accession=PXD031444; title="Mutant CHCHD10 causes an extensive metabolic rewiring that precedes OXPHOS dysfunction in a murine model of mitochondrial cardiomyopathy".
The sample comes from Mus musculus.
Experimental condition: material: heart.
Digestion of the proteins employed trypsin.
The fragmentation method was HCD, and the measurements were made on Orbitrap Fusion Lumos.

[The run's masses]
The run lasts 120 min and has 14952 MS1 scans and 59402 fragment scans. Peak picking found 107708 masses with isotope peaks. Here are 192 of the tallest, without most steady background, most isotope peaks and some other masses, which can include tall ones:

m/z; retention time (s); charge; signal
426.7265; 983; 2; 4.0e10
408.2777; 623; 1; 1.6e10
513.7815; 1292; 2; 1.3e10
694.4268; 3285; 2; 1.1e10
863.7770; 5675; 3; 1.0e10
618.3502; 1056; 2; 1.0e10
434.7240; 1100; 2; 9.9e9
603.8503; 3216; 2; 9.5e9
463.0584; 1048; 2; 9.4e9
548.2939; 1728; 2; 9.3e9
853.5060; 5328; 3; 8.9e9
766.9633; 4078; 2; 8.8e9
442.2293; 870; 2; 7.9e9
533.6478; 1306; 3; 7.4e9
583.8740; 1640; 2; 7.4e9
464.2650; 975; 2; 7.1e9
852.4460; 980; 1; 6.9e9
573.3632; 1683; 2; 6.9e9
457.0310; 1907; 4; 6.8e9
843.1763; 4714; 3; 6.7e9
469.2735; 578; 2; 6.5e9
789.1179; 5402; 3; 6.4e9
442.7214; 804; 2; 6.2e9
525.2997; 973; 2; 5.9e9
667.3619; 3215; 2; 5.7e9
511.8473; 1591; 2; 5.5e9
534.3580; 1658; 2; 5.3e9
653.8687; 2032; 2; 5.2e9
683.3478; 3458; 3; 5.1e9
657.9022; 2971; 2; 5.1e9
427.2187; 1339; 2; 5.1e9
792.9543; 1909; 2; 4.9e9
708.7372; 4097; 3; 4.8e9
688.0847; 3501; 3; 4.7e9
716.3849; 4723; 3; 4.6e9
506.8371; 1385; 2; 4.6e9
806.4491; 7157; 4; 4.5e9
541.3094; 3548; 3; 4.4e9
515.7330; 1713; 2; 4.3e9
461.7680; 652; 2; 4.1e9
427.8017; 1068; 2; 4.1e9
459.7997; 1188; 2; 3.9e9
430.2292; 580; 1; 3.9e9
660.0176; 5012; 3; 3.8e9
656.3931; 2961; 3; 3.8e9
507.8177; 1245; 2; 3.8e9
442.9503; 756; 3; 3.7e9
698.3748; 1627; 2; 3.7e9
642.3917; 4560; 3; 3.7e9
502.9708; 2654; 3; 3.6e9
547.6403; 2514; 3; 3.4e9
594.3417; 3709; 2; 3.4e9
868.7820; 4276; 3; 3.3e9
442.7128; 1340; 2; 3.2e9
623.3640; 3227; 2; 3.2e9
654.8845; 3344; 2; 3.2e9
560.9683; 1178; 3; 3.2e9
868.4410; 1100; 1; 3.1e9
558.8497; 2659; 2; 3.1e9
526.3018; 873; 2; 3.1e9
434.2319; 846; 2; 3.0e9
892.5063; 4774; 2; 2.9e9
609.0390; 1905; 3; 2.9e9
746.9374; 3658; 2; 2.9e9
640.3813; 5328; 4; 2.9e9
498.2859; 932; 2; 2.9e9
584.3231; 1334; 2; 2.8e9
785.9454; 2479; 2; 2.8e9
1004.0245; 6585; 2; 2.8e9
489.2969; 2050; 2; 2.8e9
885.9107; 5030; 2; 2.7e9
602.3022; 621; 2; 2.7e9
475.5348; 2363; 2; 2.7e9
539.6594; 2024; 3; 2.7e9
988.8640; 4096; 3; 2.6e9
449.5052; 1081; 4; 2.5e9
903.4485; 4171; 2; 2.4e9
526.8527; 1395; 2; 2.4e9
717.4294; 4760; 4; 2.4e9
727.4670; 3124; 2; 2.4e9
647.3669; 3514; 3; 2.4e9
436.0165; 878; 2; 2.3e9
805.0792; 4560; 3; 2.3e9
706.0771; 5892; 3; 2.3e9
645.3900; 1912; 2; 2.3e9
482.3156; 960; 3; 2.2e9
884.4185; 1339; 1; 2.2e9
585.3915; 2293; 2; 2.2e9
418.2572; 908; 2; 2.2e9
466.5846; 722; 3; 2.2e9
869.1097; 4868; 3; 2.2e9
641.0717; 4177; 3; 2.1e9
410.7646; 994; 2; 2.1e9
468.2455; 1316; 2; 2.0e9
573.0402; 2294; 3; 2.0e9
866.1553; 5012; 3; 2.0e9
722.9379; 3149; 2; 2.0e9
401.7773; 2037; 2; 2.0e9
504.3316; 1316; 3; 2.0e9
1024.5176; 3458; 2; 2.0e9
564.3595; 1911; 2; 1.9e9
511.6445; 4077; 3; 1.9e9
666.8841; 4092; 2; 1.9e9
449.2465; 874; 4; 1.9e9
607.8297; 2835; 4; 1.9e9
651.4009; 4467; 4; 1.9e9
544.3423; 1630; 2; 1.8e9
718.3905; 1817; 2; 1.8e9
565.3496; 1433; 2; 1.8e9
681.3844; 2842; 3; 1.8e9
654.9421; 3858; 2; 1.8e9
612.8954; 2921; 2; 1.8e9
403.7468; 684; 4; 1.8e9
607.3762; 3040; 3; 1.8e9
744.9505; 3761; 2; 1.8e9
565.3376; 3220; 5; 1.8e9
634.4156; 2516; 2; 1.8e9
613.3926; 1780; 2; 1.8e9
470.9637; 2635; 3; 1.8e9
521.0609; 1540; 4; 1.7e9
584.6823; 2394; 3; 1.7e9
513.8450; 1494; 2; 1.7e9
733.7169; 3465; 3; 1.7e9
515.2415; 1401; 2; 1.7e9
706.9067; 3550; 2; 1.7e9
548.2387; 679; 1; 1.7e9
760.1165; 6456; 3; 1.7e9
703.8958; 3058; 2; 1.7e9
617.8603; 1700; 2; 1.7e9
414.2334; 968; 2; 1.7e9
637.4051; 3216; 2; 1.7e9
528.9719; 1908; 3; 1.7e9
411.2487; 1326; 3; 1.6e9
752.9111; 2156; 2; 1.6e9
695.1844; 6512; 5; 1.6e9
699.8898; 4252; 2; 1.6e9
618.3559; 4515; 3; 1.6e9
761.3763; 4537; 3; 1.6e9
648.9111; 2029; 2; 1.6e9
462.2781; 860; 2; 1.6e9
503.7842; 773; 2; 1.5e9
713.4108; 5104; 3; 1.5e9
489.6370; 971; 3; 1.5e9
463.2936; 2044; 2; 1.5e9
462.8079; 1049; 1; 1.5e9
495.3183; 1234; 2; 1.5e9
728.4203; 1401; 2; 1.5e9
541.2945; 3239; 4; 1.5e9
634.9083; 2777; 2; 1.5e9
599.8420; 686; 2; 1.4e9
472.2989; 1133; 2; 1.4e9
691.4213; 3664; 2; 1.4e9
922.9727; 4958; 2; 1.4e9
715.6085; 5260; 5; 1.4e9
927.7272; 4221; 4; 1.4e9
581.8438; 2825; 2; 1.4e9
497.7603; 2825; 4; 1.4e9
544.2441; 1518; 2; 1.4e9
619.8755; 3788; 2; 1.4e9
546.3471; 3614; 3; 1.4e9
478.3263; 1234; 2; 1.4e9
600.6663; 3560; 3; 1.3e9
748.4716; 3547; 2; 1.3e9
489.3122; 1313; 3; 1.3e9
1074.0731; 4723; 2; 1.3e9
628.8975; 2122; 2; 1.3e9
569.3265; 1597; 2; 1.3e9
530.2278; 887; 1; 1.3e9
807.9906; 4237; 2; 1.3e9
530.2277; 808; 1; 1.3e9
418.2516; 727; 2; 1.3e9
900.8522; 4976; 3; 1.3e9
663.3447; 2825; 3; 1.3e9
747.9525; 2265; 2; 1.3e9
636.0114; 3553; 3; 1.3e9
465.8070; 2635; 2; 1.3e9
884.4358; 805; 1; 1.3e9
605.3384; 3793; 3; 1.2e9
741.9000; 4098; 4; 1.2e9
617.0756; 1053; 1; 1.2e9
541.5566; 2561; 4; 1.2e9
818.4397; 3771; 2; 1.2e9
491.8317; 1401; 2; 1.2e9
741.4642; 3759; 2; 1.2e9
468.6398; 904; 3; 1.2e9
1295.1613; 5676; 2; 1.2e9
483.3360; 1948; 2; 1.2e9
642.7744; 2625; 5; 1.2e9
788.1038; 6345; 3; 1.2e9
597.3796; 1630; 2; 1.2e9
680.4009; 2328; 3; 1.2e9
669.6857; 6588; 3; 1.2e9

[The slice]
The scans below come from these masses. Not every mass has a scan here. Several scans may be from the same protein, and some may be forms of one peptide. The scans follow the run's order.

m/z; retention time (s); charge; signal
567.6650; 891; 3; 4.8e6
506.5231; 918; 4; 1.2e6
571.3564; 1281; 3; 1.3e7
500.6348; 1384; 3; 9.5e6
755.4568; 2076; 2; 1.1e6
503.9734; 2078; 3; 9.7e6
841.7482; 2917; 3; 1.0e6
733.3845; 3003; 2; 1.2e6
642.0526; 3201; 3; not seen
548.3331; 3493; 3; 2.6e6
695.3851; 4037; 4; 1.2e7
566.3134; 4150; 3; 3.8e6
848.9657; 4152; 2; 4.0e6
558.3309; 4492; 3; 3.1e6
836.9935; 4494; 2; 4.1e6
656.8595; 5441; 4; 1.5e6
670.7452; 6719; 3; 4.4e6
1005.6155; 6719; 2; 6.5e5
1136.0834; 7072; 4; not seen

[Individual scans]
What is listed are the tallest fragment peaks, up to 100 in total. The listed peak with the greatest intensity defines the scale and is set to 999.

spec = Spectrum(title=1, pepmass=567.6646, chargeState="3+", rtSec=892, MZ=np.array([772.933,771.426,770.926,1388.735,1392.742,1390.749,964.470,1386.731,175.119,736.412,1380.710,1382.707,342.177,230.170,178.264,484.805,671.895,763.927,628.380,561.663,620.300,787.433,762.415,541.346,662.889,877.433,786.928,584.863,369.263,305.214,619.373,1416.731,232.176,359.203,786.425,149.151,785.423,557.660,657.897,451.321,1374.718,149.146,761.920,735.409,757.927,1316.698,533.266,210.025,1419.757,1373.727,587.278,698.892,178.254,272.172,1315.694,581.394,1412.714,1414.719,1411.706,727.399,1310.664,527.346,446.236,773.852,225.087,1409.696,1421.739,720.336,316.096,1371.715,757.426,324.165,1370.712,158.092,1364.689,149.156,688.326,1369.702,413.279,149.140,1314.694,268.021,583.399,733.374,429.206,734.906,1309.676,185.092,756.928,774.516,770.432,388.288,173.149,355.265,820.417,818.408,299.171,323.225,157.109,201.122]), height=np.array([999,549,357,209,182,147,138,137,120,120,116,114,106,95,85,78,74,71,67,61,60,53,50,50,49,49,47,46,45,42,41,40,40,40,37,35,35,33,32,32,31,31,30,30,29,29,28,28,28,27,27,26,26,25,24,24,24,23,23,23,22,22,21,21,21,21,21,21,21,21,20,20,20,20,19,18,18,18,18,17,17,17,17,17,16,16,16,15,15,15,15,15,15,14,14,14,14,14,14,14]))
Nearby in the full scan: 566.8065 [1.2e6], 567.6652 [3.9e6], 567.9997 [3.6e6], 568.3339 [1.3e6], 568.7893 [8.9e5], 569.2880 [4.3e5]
Peak annotations: 157.109 is y1-H2O, 158.092 is y1-NH3, 175.119 is y1, 305.214 is whole tag, 342.177 is y3-NH3, 359.203 is y3, 369.263 is b1(2+), 429.206 is y4-NH3, 446.236 is y4, 484.805 is b4(2+), 533.266 is y5, 541.346 is b5(2+), 561.663 is precursor-H2O(3+), 584.863 is b6(2+), 619.373 is b7-H2O(2+), 620.300 is y6, 628.380 is b7(2+), 662.889 is b8-H2O(2+), 671.895 is b8(2+), 820.417 is y8, 877.433 is y9, 964.470 is y10
Putative IDs: {"[TMTpro]-K[TMTpro]SGSISSSPSR": "99%"}
Source protein: Delta(14)-sterol reductase LBR (Lbr, Q3U9G9)

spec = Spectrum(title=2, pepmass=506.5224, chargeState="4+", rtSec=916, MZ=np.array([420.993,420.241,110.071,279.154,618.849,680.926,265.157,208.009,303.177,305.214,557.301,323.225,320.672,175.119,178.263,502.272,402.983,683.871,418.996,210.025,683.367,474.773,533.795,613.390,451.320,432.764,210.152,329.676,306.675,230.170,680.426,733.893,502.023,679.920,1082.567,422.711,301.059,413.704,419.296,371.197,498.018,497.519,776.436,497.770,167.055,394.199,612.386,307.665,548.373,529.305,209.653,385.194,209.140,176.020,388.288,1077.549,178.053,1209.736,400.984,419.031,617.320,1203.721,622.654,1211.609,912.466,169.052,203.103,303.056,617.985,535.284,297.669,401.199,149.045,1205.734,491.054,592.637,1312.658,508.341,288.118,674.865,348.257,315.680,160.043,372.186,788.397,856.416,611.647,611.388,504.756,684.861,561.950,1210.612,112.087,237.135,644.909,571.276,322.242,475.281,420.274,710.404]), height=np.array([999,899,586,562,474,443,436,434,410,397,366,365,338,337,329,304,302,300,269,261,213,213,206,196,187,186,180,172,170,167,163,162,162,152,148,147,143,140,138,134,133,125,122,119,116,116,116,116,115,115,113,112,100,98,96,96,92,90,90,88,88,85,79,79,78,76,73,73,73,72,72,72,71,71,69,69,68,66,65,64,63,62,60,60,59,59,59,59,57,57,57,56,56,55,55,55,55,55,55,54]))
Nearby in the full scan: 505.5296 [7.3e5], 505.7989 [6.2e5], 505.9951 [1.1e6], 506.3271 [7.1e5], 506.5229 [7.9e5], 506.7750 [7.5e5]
Peak annotations: 110.071 is Imm-H, 112.087 is Imm-R-NH3, 175.119 is y1, 279.154 is b2(2+), 288.118 is internal TEG, 303.177 is y2, 305.214 is whole tag, 320.672 is b3-H2O(2+), 329.676 is b3(2+), 385.194 is b4-H2O(2+), 394.199 is b4(2+), 413.704 is b5-H2O(2+), 420.241 is b1, 422.711 is b5(2+), 432.764 is y4(2+), 502.023 is precursor-H2O(4+), 502.272 is precursor-H2O(4+)+i, 529.305 is a2, 533.795 is y6(2+), 535.284 is y11(3+), 557.301 is b2, 571.276 is b8-H2O(2+), 618.849 is y8(2+), 683.367 is y9(2+), 683.871 is y9(2+)+i, 733.893 is y10(2+)
Putative IDs: {"[TMTpro]-DHTEGLSDK[TMTpro]EQR": "99%"}
Source protein: Methylmalonic aciduria type A homolog, mitochondrial (Mmaa, Q8C7H1)

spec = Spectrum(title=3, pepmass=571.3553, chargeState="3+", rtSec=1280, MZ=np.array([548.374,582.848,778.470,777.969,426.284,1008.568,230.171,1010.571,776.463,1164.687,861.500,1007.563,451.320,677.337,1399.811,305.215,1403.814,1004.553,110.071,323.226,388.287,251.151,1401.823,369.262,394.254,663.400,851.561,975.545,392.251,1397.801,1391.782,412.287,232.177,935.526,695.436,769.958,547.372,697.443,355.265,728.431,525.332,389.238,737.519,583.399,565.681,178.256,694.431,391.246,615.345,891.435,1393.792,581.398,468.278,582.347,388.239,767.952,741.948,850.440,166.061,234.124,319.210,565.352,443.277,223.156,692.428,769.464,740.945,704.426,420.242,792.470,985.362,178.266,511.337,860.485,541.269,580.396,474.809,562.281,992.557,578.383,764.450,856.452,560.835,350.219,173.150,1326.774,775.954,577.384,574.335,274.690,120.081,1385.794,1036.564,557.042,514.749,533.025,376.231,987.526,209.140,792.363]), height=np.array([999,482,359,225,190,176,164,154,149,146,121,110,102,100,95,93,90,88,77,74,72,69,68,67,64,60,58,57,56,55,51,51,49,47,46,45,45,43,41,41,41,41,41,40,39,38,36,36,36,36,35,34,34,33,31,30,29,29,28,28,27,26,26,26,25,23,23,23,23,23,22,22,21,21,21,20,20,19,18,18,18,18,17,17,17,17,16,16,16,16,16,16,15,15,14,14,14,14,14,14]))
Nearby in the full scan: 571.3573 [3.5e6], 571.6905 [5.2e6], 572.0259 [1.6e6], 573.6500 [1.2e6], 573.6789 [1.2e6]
Peak annotations: 274.690 is y2(2+), 305.215 is whole tag, 369.262 is b1(2+), 426.284 is b2(2+), 451.320 is y1, 474.809 is b3(2+), 525.332 is b4(2+), 548.374 is y2, 565.352 is precursor-H2O(3+), 565.681 is precursor-NH3(3+), 574.335 is b5-NH3(2+), 582.848 is b5(2+), 663.400 is y3, 737.519 is b1, 764.450 is y4, 851.561 is b2, 861.500 is y5, 975.545 is y6, 1164.687 is b5
Putative IDs: {"[TMTpro]-K[TMTpro]NPTDPK[TMTpro]": "99%"}
Source protein: Delta(14)-sterol reductase LBR (Lbr, Q3U9G9)

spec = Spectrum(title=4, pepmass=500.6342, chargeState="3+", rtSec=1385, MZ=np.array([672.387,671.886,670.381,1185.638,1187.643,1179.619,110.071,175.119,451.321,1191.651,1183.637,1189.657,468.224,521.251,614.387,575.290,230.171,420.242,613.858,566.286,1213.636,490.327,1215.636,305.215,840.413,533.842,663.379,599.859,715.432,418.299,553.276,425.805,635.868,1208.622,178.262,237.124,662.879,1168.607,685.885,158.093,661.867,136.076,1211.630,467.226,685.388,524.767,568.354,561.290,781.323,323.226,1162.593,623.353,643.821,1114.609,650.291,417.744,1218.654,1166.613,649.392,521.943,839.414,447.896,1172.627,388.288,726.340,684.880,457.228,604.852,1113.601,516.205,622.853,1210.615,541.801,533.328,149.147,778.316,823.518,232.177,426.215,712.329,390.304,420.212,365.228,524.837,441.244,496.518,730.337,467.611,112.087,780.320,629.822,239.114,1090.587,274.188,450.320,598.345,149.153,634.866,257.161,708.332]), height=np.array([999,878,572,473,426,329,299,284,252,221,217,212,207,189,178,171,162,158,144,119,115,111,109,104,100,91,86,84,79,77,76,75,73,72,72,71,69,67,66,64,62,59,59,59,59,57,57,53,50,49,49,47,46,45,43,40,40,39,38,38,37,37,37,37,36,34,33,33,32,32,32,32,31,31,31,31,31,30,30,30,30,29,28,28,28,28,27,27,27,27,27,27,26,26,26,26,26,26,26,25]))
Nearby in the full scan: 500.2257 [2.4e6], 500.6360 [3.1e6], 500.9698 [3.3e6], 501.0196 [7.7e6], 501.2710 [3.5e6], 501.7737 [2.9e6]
Peak annotations: 112.087 is Imm-R-NH3, 158.093 is y1-NH3, 175.119 is y1, 257.161 is y2-NH3, 274.188 is y2, 305.215 is whole tag, 390.304 is a1, 418.299 is b1, 425.805 is b2(2+), 490.327 is b3(2+), 521.251 is y4, 524.837 is b4-H2O(2+), 533.842 is b4(2+), 541.801 is y6(2+), 604.852 is b5-H2O(2+), 613.858 is b5(2+), 650.291 is y5
Putative IDs: {"[TMTpro]-LK[TMTpro]ESC[Carbamidomethyl]VR": "90%"}
Source protein: Sorting nexin-12 (Snx12, O70493)

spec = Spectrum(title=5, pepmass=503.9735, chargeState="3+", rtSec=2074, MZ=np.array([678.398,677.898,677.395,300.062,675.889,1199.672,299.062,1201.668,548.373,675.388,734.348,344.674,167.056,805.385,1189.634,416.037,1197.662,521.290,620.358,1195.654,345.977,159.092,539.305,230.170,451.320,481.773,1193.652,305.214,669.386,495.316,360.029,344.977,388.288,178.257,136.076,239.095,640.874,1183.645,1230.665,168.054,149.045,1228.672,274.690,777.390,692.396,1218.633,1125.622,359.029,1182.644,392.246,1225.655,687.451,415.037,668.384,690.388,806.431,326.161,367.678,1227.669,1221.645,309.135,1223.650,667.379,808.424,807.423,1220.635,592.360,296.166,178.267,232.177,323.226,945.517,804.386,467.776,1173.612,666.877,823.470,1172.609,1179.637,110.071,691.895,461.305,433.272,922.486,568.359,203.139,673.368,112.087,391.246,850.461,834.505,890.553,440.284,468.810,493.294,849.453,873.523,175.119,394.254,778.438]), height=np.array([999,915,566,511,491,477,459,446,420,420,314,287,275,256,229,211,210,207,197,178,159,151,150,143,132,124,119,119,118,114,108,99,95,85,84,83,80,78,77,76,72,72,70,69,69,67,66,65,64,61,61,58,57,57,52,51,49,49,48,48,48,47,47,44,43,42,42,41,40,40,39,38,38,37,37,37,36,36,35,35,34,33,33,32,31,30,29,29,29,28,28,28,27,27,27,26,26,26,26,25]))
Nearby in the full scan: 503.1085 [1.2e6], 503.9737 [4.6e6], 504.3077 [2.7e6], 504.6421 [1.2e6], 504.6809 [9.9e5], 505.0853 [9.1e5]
Peak annotations: 112.087 is Imm-R-NH3, 159.092 is Imm-W, 274.690 is y2(2+), 305.214 is whole tag, 392.246 is b1, 451.320 is y1, 481.773 is b5(2+), 493.294 is a2, 495.316 is y5(2+), 521.290 is b2, 548.373 is y2, 592.360 is a3, 620.358 is b3, 687.451 is y3-NH3, 778.438 is a4, 806.431 is b4, 873.523 is y4-NH3, 890.553 is y4, 945.517 is b5-NH3
Putative IDs: {"[TMTpro]-SEVWRPK[TMTpro]": "90%"}
Source protein: Methylmalonic aciduria type A homolog, mitochondrial (Mmaa, Q8C7H1)

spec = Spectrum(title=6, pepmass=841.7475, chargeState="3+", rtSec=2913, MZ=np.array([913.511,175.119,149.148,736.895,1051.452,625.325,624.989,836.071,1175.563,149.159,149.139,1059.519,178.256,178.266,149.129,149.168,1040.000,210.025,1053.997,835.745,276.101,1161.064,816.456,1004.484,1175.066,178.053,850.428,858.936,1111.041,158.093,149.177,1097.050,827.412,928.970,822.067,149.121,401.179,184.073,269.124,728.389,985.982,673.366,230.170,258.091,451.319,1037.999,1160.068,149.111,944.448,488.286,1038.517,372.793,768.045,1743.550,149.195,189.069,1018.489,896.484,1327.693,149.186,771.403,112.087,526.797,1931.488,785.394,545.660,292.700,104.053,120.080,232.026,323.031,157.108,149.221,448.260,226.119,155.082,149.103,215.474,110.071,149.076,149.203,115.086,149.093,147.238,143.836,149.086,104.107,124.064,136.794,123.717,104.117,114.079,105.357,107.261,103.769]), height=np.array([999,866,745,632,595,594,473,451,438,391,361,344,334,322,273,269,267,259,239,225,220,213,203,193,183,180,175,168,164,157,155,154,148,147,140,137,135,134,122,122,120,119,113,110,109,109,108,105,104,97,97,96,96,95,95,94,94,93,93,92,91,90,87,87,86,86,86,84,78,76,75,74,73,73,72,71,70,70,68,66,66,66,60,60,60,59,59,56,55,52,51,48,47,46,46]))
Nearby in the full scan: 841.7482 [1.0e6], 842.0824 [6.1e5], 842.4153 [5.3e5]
Peak annotations: 104.053 is Imm-M, 112.087 is Imm-R-NH3, 120.080 is Imm-F, 157.108 is y1-H2O, 158.093 is y1-NH3, 175.119 is y1, 189.069 is b2, 258.091 is b3-H2O, 276.101 is b3, 401.179 is internal DRE, 448.260 is y9-H2O(2+), 488.286 is y4, 526.797 is y10-NH3(2+), 728.389 is y14-NH3(2+), 736.895 is y14(2+), 785.394 is y15-H2O(2+), 816.456 is y8, 835.745 is precursor-H2O(3+), 836.071 is precursor-NH3(3+), 850.428 is y16-NH3(2+), 858.936 is y16(2+), 896.484 is y9-NH3, 913.511 is y9, 985.982 is y18-NH3(2+), 1018.489 is b19(2+), 1051.452 is b9, 1053.997 is b20(2+), 1059.519 is y19-NH3(2+), 1175.066 is b22(2+), 1175.563 is b22(2+)+i, 1327.693 is y13-NH3
Putative IDs: {"MGSIFDREDQTSSRPGSLAALER": "90%"}
Source protein: Smoothelin (Smtn, Q921U8)

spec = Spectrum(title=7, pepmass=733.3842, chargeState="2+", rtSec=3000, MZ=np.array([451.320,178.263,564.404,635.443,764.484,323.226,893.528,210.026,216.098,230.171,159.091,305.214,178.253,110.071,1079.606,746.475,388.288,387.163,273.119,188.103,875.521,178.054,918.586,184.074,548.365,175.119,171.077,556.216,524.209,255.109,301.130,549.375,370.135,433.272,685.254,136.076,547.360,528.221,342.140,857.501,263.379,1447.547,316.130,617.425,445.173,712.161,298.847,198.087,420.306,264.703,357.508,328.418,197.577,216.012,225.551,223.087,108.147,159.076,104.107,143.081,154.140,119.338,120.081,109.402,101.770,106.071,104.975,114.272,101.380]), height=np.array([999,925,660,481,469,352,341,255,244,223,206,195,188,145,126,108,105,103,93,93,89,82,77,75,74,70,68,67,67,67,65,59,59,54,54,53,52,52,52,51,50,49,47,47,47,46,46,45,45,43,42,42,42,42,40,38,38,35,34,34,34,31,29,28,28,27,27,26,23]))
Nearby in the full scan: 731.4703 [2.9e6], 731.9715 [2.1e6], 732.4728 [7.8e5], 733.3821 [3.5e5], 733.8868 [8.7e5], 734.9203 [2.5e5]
Peak annotations: 159.076 is internal TG, 159.091 is Imm-W, 188.103 is a2, 198.087 is b2-H2O, 216.098 is b2, 255.109 is b3-H2O, 273.119 is b3, 301.130 is internal NW, 305.214 is whole tag, 316.130 is internal WE, 370.135 is b4-NH3, 387.163 is b4, 445.173 is internal WEE, 451.320 is y1, 556.216 is b5-NH3, 564.404 is y2, 635.443 is y3, 685.254 is b6-NH3, 746.475 is y4-H2O, 764.484 is y4, 875.521 is y5-H2O, 893.528 is y5, 1079.606 is y6
Putative IDs: {"NTGNWEEALK[TMTpro]": "99%"}
Source protein: tRNA methyltransferase 10 homolog C (Trmt10c, Q3UFY8)

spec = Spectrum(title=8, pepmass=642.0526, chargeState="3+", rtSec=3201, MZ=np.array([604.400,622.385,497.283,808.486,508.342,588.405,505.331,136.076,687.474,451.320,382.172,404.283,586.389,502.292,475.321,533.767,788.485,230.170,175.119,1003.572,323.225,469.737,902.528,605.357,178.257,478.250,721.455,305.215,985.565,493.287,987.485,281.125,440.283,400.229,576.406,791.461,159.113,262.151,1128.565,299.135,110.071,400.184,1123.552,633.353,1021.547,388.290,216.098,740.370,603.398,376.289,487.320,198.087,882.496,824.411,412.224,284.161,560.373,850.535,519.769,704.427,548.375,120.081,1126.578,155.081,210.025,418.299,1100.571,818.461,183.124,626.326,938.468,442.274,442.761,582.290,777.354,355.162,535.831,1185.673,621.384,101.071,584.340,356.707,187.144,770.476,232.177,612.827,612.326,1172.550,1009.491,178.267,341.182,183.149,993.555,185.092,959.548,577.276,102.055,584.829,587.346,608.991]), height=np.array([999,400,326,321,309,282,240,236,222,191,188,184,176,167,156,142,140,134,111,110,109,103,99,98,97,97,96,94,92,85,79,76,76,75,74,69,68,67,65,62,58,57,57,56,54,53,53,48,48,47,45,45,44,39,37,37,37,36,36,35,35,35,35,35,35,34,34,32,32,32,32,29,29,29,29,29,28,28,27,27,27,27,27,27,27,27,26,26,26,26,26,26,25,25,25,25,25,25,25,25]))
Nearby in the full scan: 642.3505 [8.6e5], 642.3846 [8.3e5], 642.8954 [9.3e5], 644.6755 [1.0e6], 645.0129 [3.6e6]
Peak annotations: 185.092 is internal PS, 198.087 is internal NT-H2O, 216.098 is internal NT, 281.125 is internal PSN-H2O, 284.161 is internal VPS, 299.135 is internal PSN, 305.215 is whole tag, 376.289 is a1, 400.184 is internal PSNT, 404.283 is b1, 451.320 is y1, 487.320 is b2-H2O, 505.331 is b2, 508.342 is y2, 576.406 is a3, 586.389 is b3-H2O, 604.400 is b3, 605.357 is y3-NH3, 622.385 is y3, 704.427 is y4-NH3, 721.455 is y4, 770.476 is b5-H2O, 788.485 is b5, 791.461 is y5-NH3, 808.486 is y5, 902.528 is b6, 985.565 is b7-H2O, 1003.572 is b7, 1185.673 is b9-H2O
Putative IDs: {"[TMTpro]-VTVPSNTISVNGK[TMTpro]": "99%"}
Source protein: Cordon-bleu protein-like 1 (Cobll1, Q3UMF0)
Looks chimeric with: [TMTpro]-VALVYGQM[Oxidation]NEPPGAR, charge 3, m/z 641.34; its peaks: 175.119 is y1, 400.229 is y4, 475.321 is b2, 497.283 is y5, 588.405 is b3, 626.326 is y6, 687.474 is b4, 740.370 is y7, 850.535 is b5

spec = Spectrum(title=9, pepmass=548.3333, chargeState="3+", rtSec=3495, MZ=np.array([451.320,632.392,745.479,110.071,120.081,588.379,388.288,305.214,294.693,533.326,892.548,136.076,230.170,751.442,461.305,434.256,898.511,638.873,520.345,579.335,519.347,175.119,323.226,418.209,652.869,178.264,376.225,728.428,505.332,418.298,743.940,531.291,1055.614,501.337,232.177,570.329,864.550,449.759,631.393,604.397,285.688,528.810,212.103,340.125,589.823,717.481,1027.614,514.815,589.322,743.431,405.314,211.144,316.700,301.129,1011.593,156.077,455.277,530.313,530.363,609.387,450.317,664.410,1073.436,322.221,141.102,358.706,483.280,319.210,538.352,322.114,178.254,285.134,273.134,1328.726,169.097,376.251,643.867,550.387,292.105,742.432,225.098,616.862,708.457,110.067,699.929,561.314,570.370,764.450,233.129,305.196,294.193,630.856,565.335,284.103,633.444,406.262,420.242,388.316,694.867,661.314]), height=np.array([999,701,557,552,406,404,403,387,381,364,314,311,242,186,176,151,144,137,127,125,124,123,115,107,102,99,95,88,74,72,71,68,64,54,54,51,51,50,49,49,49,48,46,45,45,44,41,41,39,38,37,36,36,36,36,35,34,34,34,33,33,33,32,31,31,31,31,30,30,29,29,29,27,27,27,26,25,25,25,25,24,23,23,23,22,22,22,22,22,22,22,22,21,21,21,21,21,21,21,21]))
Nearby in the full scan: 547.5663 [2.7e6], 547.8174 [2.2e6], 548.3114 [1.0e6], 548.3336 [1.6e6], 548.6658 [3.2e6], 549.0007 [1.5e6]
Peak annotations: 110.071 is Imm-H, 120.081 is Imm-F, 136.076 is Imm-Y, 273.134 is internal YH-CO, 294.693 is y2(2+), 301.129 is internal YH, 305.214 is whole tag, 376.225 is y3(2+), 406.262 is a1, 434.256 is b1, 449.759 is y4(2+), 451.320 is y1, 505.332 is a2, 533.326 is b2, 570.370 is y2-H2O, 588.379 is y2, 604.397 is a3, 632.392 is b3, 717.481 is a4, 745.479 is b4, 751.442 is y3, 864.550 is a5, 892.548 is b5, 898.511 is y4, 1011.593 is y5, 1027.614 is a6, 1055.614 is b6
Putative IDs: {"[TMTpro]-EVVIFYHK[TMTpro]": "99%"}
Source protein: Rieske domain-containing protein (Rfesd, Q8K2P6)

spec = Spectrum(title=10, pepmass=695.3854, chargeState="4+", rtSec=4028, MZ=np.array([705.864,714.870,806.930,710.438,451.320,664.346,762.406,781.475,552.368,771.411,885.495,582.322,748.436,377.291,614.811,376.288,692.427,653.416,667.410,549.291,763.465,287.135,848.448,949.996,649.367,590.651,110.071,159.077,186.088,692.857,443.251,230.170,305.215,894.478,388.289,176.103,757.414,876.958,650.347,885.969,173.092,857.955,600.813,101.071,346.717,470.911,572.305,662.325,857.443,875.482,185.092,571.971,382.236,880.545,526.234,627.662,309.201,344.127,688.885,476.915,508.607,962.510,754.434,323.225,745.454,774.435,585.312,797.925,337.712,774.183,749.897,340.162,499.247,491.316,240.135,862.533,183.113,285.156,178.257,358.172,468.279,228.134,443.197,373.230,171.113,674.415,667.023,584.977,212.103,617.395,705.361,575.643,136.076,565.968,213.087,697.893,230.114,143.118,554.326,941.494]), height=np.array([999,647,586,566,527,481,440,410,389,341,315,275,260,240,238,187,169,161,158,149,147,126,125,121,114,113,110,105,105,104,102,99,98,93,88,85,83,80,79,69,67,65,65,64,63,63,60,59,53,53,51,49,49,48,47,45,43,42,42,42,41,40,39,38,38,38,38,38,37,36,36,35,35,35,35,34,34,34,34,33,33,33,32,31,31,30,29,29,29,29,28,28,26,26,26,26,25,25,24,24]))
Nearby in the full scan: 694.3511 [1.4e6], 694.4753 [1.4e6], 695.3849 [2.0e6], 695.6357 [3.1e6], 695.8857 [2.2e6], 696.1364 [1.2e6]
Peak annotations: 101.071 is Imm-Q, 110.071 is Imm-H, 143.118 is internal AV-CO, 159.077 is internal TG, 171.113 is internal AV, 173.092 is internal AT, 185.092 is internal PD-CO, 186.088 is internal GQ, 212.103 is internal ATG-H2O, 213.087 is internal PD, 228.134 is internal QV, 230.114 is internal ATG, 285.156 is internal GQV, 287.135 is internal TGQ, 305.215 is whole tag, 344.127 is internal PDM, 346.717 is y4-H2O(2+), 358.172 is internal ATGQ, 382.236 is y5-H2O(2+), 443.197 is internal PDMV, 443.251 is b5(2+), 451.320 is y1, 549.291 is b7(2+), 552.368 is y2, 614.811 is b8(2+), 649.367 is b3, 653.416 is y3, 664.346 is b9(2+), 692.427 is y4-H2O, 705.864 is b10-H2O(2+), 710.438 is y4, 714.870 is b10(2+), 748.436 is b4, 762.406 is b11-H2O(2+), 763.465 is y5-H2O, 771.411 is b11(2+), 781.475 is y5, 797.925 is b12-H2O(2+), 806.930 is b12(2+), 848.448 is b13-H2O(2+), 862.533 is y6-H2O, 876.958 is b14-H2O(2+), 880.545 is y6, 885.495 is b5, 885.969 is b14(2+), 949.996 is b15(2+)
Putative IDs: {"[TMTpro]-C[Carbamidomethyl]LAVHPDMVTIATGQVAGTTK[TMTpro]": "99%"}
Source protein: Echinoderm microtubule-associated protein-like 2 (Eml2, Q7TNG5)

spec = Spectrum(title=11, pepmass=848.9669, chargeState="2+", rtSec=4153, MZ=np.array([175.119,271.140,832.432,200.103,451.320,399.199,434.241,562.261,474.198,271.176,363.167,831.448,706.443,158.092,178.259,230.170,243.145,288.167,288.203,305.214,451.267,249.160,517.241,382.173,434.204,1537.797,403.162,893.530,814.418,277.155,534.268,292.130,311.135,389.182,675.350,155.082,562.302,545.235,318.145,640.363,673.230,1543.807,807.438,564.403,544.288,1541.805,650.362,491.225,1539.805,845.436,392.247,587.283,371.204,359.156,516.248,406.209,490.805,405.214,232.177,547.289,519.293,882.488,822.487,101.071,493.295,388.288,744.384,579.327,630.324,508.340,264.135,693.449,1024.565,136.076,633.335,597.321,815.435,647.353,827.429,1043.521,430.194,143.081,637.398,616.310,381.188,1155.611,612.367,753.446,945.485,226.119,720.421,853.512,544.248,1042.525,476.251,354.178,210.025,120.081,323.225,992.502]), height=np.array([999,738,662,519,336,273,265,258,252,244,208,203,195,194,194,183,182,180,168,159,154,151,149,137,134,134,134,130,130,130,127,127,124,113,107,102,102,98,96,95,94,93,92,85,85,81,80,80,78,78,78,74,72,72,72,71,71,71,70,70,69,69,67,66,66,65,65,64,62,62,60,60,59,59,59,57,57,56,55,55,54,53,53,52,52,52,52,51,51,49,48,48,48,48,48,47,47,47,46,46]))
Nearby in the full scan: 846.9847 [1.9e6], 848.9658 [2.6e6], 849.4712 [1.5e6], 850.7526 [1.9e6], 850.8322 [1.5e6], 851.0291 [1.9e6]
Peak annotations: 120.081 is Imm-F, 305.214 is whole tag, 392.247 is b1, 451.320 is y1, 493.295 is b2, 508.340 is y2, 612.367 is a3, 637.398 is y3-H2O, 640.363 is b3, 753.446 is b4, 815.435 is y4, 882.488 is b5, 1042.525 is b6, 1043.521 is b6+i
Putative IDs: {"[TMTpro]-STFIEC[Carbamidomethyl]FGK[TMTpro]": "90%"}
Source protein: Methylmalonic aciduria type A homolog, mitochondrial (Mmaa, Q8C7H1)
Looks chimeric with: [TMTpro]-EYFTFPASK[TMTpro], charge 2, m/z 849.47; its peaks: 597.321 is b2, 706.443 is y4, 744.384 is b3, 845.436 is b4, 853.512 is y5, 992.502 is b5

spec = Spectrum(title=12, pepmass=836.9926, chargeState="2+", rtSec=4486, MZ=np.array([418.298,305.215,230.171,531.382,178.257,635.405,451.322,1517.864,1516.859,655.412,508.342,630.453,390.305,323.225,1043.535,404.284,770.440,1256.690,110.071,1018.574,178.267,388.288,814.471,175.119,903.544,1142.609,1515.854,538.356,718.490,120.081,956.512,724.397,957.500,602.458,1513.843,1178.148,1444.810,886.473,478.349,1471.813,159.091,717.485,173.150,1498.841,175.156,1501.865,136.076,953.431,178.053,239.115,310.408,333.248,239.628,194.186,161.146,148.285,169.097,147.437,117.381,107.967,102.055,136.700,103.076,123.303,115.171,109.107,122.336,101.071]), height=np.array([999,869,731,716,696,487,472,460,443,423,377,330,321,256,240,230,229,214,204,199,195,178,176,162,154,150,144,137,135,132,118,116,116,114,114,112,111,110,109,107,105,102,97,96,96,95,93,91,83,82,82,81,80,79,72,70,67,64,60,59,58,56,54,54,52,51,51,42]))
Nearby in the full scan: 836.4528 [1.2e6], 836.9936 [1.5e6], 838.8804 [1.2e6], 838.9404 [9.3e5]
Peak annotations: 120.081 is Imm-F, 305.215 is whole tag, 390.305 is a1, 418.298 is b1, 451.322 is y1, 508.342 is y2, 531.382 is b2, 602.458 is a3, 630.453 is b3, 655.412 is y3, 717.485 is b4, 770.440 is y4, 903.544 is b6, 956.512 is y6, 1018.574 is b7, 1043.535 is y7, 1142.609 is y8
Putative IDs: {"[TMTpro]-LLVSADDFGK[TMTpro]": "99%"}
Source protein: Echinoderm microtubule-associated protein-like 2 (Eml2, Q7TNG5)

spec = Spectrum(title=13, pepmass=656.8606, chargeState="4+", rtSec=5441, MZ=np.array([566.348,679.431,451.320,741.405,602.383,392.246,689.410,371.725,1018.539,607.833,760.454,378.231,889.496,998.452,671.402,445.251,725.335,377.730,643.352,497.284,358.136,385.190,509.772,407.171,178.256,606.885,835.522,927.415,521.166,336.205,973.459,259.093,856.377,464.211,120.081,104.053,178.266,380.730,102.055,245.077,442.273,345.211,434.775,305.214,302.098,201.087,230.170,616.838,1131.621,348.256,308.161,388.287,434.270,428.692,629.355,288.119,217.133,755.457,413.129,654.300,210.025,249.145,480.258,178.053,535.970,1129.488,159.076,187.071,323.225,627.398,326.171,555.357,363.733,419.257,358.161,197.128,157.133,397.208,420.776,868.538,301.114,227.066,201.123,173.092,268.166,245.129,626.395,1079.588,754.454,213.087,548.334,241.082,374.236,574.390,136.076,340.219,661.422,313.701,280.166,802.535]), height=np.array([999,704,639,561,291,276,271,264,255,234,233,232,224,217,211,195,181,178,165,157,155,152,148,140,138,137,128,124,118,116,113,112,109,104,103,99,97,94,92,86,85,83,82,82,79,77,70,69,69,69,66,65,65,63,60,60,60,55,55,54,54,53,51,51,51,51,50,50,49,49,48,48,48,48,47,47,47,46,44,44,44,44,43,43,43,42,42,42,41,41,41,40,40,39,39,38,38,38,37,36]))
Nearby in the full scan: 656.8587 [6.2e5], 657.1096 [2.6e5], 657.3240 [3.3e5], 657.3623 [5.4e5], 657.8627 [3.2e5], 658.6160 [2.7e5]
Peak annotations: 102.055 is Imm-E, 288.119 is internal SAE, 302.098 is internal DEG, 305.214 is whole tag, 340.219 is y3(2+), 358.161 is internal IED, 392.246 is b1, 451.320 is y1, 548.334 is y2-H2O, 566.348 is y2, 574.390 is a3, 602.383 is b3, 661.422 is y3-H2O, 671.402 is b4-H2O, 679.431 is y3, 689.410 is b4, 760.454 is b5, 835.522 is y5, 889.496 is b6, 1018.539 is b7, 1079.588 is y7, 1131.621 is b8
Putative IDs: {"[TMTpro]-SPLSAEELTAIEDEGVLDK[TMTpro]": "99%"}
Source protein: Smoothelin (Smtn, Q921U8)

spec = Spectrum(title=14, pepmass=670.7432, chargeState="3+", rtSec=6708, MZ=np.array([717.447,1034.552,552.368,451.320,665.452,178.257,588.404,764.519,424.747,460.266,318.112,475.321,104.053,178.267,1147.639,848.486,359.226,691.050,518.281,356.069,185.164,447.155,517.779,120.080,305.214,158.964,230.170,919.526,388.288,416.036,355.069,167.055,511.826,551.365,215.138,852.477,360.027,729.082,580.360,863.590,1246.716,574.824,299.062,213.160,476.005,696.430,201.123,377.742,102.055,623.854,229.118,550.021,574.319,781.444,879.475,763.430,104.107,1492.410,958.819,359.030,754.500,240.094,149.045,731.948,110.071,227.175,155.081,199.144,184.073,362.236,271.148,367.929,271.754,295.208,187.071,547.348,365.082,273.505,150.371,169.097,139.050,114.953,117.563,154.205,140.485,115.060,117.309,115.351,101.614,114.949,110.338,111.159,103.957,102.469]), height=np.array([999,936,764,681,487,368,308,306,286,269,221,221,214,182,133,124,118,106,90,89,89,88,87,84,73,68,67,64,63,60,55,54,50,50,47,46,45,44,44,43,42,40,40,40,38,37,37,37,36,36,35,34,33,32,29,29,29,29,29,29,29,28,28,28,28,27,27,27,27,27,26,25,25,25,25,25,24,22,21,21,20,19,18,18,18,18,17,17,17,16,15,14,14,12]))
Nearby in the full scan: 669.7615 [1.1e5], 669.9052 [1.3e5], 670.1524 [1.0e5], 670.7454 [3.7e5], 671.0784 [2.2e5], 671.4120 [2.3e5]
Peak annotations: 102.055 is Imm-E, 104.053 is Imm-M, 185.164 is internal LV-CO, 187.071 is internal AD, 199.144 is internal VV, 201.123 is internal DL-CO, 213.160 is internal LV, 215.138 is internal IT, 227.175 is internal II, 229.118 is internal DL, 305.214 is whole tag, 318.112 is internal MAD, 362.236 is b1, 447.155 is internal EMAD, 451.320 is y1, 475.321 is b2, 552.368 is y2, 588.404 is b3, 665.452 is y3, 717.447 is b4, 764.519 is y4, 848.486 is b5, 863.590 is y5, 919.526 is b6, 1034.552 is b7, 1147.639 is b8
Putative IDs: {"[TMTpro]-GIIEMADLVVITK[TMTpro]": "99%"}
Source protein: Methylmalonic aciduria type A homolog, mitochondrial (Mmaa, Q8C7H1)

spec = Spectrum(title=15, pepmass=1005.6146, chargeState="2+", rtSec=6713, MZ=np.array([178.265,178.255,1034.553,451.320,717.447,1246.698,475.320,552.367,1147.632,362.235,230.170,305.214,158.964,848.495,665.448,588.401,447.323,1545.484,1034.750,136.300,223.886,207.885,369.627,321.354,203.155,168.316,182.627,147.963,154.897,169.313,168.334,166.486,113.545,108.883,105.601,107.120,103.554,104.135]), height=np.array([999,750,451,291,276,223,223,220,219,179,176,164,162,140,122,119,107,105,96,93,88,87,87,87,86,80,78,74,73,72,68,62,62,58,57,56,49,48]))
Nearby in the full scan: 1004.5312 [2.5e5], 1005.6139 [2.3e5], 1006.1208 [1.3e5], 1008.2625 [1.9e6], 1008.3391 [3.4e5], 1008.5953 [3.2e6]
Same neutral mass as scan 14, in a different charge state and at about the same time. The peaks in common include that scan's b3, b4, b5, b7, b8, y1, y2 and y3.
Peak annotations: 305.214 is whole tag, 362.235 is b1, 447.323 is a2, 451.320 is y1, 475.320 is b2, 552.367 is y2, 588.401 is b3, 665.448 is y3, 717.447 is b4, 848.495 is b5, 1034.553 is b7, 1147.632 is b8, 1246.698 is b9
Putative IDs: {"[TMTpro]-GIIEMADLVVITK[TMTpro]": "99%"}
Source protein: Methylmalonic aciduria type A homolog, mitochondrial (Mmaa, Q8C7H1)

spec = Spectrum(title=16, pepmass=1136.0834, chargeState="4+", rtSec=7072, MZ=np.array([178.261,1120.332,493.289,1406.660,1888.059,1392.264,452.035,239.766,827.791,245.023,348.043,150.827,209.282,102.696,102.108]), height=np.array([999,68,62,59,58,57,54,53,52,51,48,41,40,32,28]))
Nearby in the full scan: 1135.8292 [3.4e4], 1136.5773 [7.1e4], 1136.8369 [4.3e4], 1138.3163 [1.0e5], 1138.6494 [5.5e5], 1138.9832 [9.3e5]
Peak annotations: -
Putative IDs: unassigned

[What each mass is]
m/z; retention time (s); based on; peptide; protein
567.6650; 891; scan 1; [TMTpro]-K[TMTpro]SGSISSSPSR; Lbr
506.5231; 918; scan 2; [TMTpro]-DHTEGLSDK[TMTpro]EQR; Mmaa
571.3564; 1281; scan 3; [TMTpro]-K[TMTpro]NPTDPK[TMTpro]; Lbr
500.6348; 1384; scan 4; [TMTpro]-LK[TMTpro]ESC[Carbamidomethyl]VR; Snx12
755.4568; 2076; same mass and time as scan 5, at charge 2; [TMTpro]-SEVWRPK[TMTpro]; Mmaa
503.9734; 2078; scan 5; [TMTpro]-SEVWRPK[TMTpro]; Mmaa
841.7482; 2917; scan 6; MGSIFDREDQTSSRPGSLAALER; Smtn
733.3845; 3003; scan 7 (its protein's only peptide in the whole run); NTGNWEEALK[TMTpro]; Trmt10c (rests on one peptide)
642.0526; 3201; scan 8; [TMTpro]-VTVPSNTISVNGK[TMTpro]; Cobll1
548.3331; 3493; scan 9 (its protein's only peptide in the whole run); [TMTpro]-EVVIFYHK[TMTpro]; Rfesd (rests on one peptide)
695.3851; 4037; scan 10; [TMTpro]-C[Carbamidomethyl]LAVHPDMVTIATGQVAGTTK[TMTpro]; Eml2
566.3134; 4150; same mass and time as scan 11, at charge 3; [TMTpro]-STFIEC[Carbamidomethyl]FGK[TMTpro]; Mmaa
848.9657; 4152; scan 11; [TMTpro]-STFIEC[Carbamidomethyl]FGK[TMTpro]; Mmaa
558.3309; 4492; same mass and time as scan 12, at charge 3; [TMTpro]-LLVSADDFGK[TMTpro]; Eml2
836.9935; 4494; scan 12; [TMTpro]-LLVSADDFGK[TMTpro]; Eml2
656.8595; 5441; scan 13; [TMTpro]-SPLSAEELTAIEDEGVLDK[TMTpro]; Smtn
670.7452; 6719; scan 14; [TMTpro]-GIIEMADLVVITK[TMTpro]; Mmaa
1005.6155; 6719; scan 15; [TMTpro]-GIIEMADLVVITK[TMTpro]; Mmaa
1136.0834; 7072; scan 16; unlabelled; -

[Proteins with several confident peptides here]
- Scans 1 and 3: 2 peptides of Delta(14)-sterol reductase LBR (Lbr, Q3U9G9). These scans cover residues 64-74 and 524-530 of its 626 residues.
- Scans 2, 5, 11, 14 and 15: 4 peptides of Methylmalonic aciduria type A homolog, mitochondrial (Mmaa, Q8C7H1). These scans cover residues 70-81, 154-162, 275-287 and 314-320 of its 415 residues.
- Scans 6 and 13: 2 peptides of Smoothelin (Smtn, Q921U8). These scans cover residues 574-592 and 724-746 of its 923 residues.
- Scans 10 and 12: 2 peptides of Echinoderm microtubule-associated protein-like 2 (Eml2, Q7TNG5). These scans cover residues 110-130 and 587-596 of its 649 residues.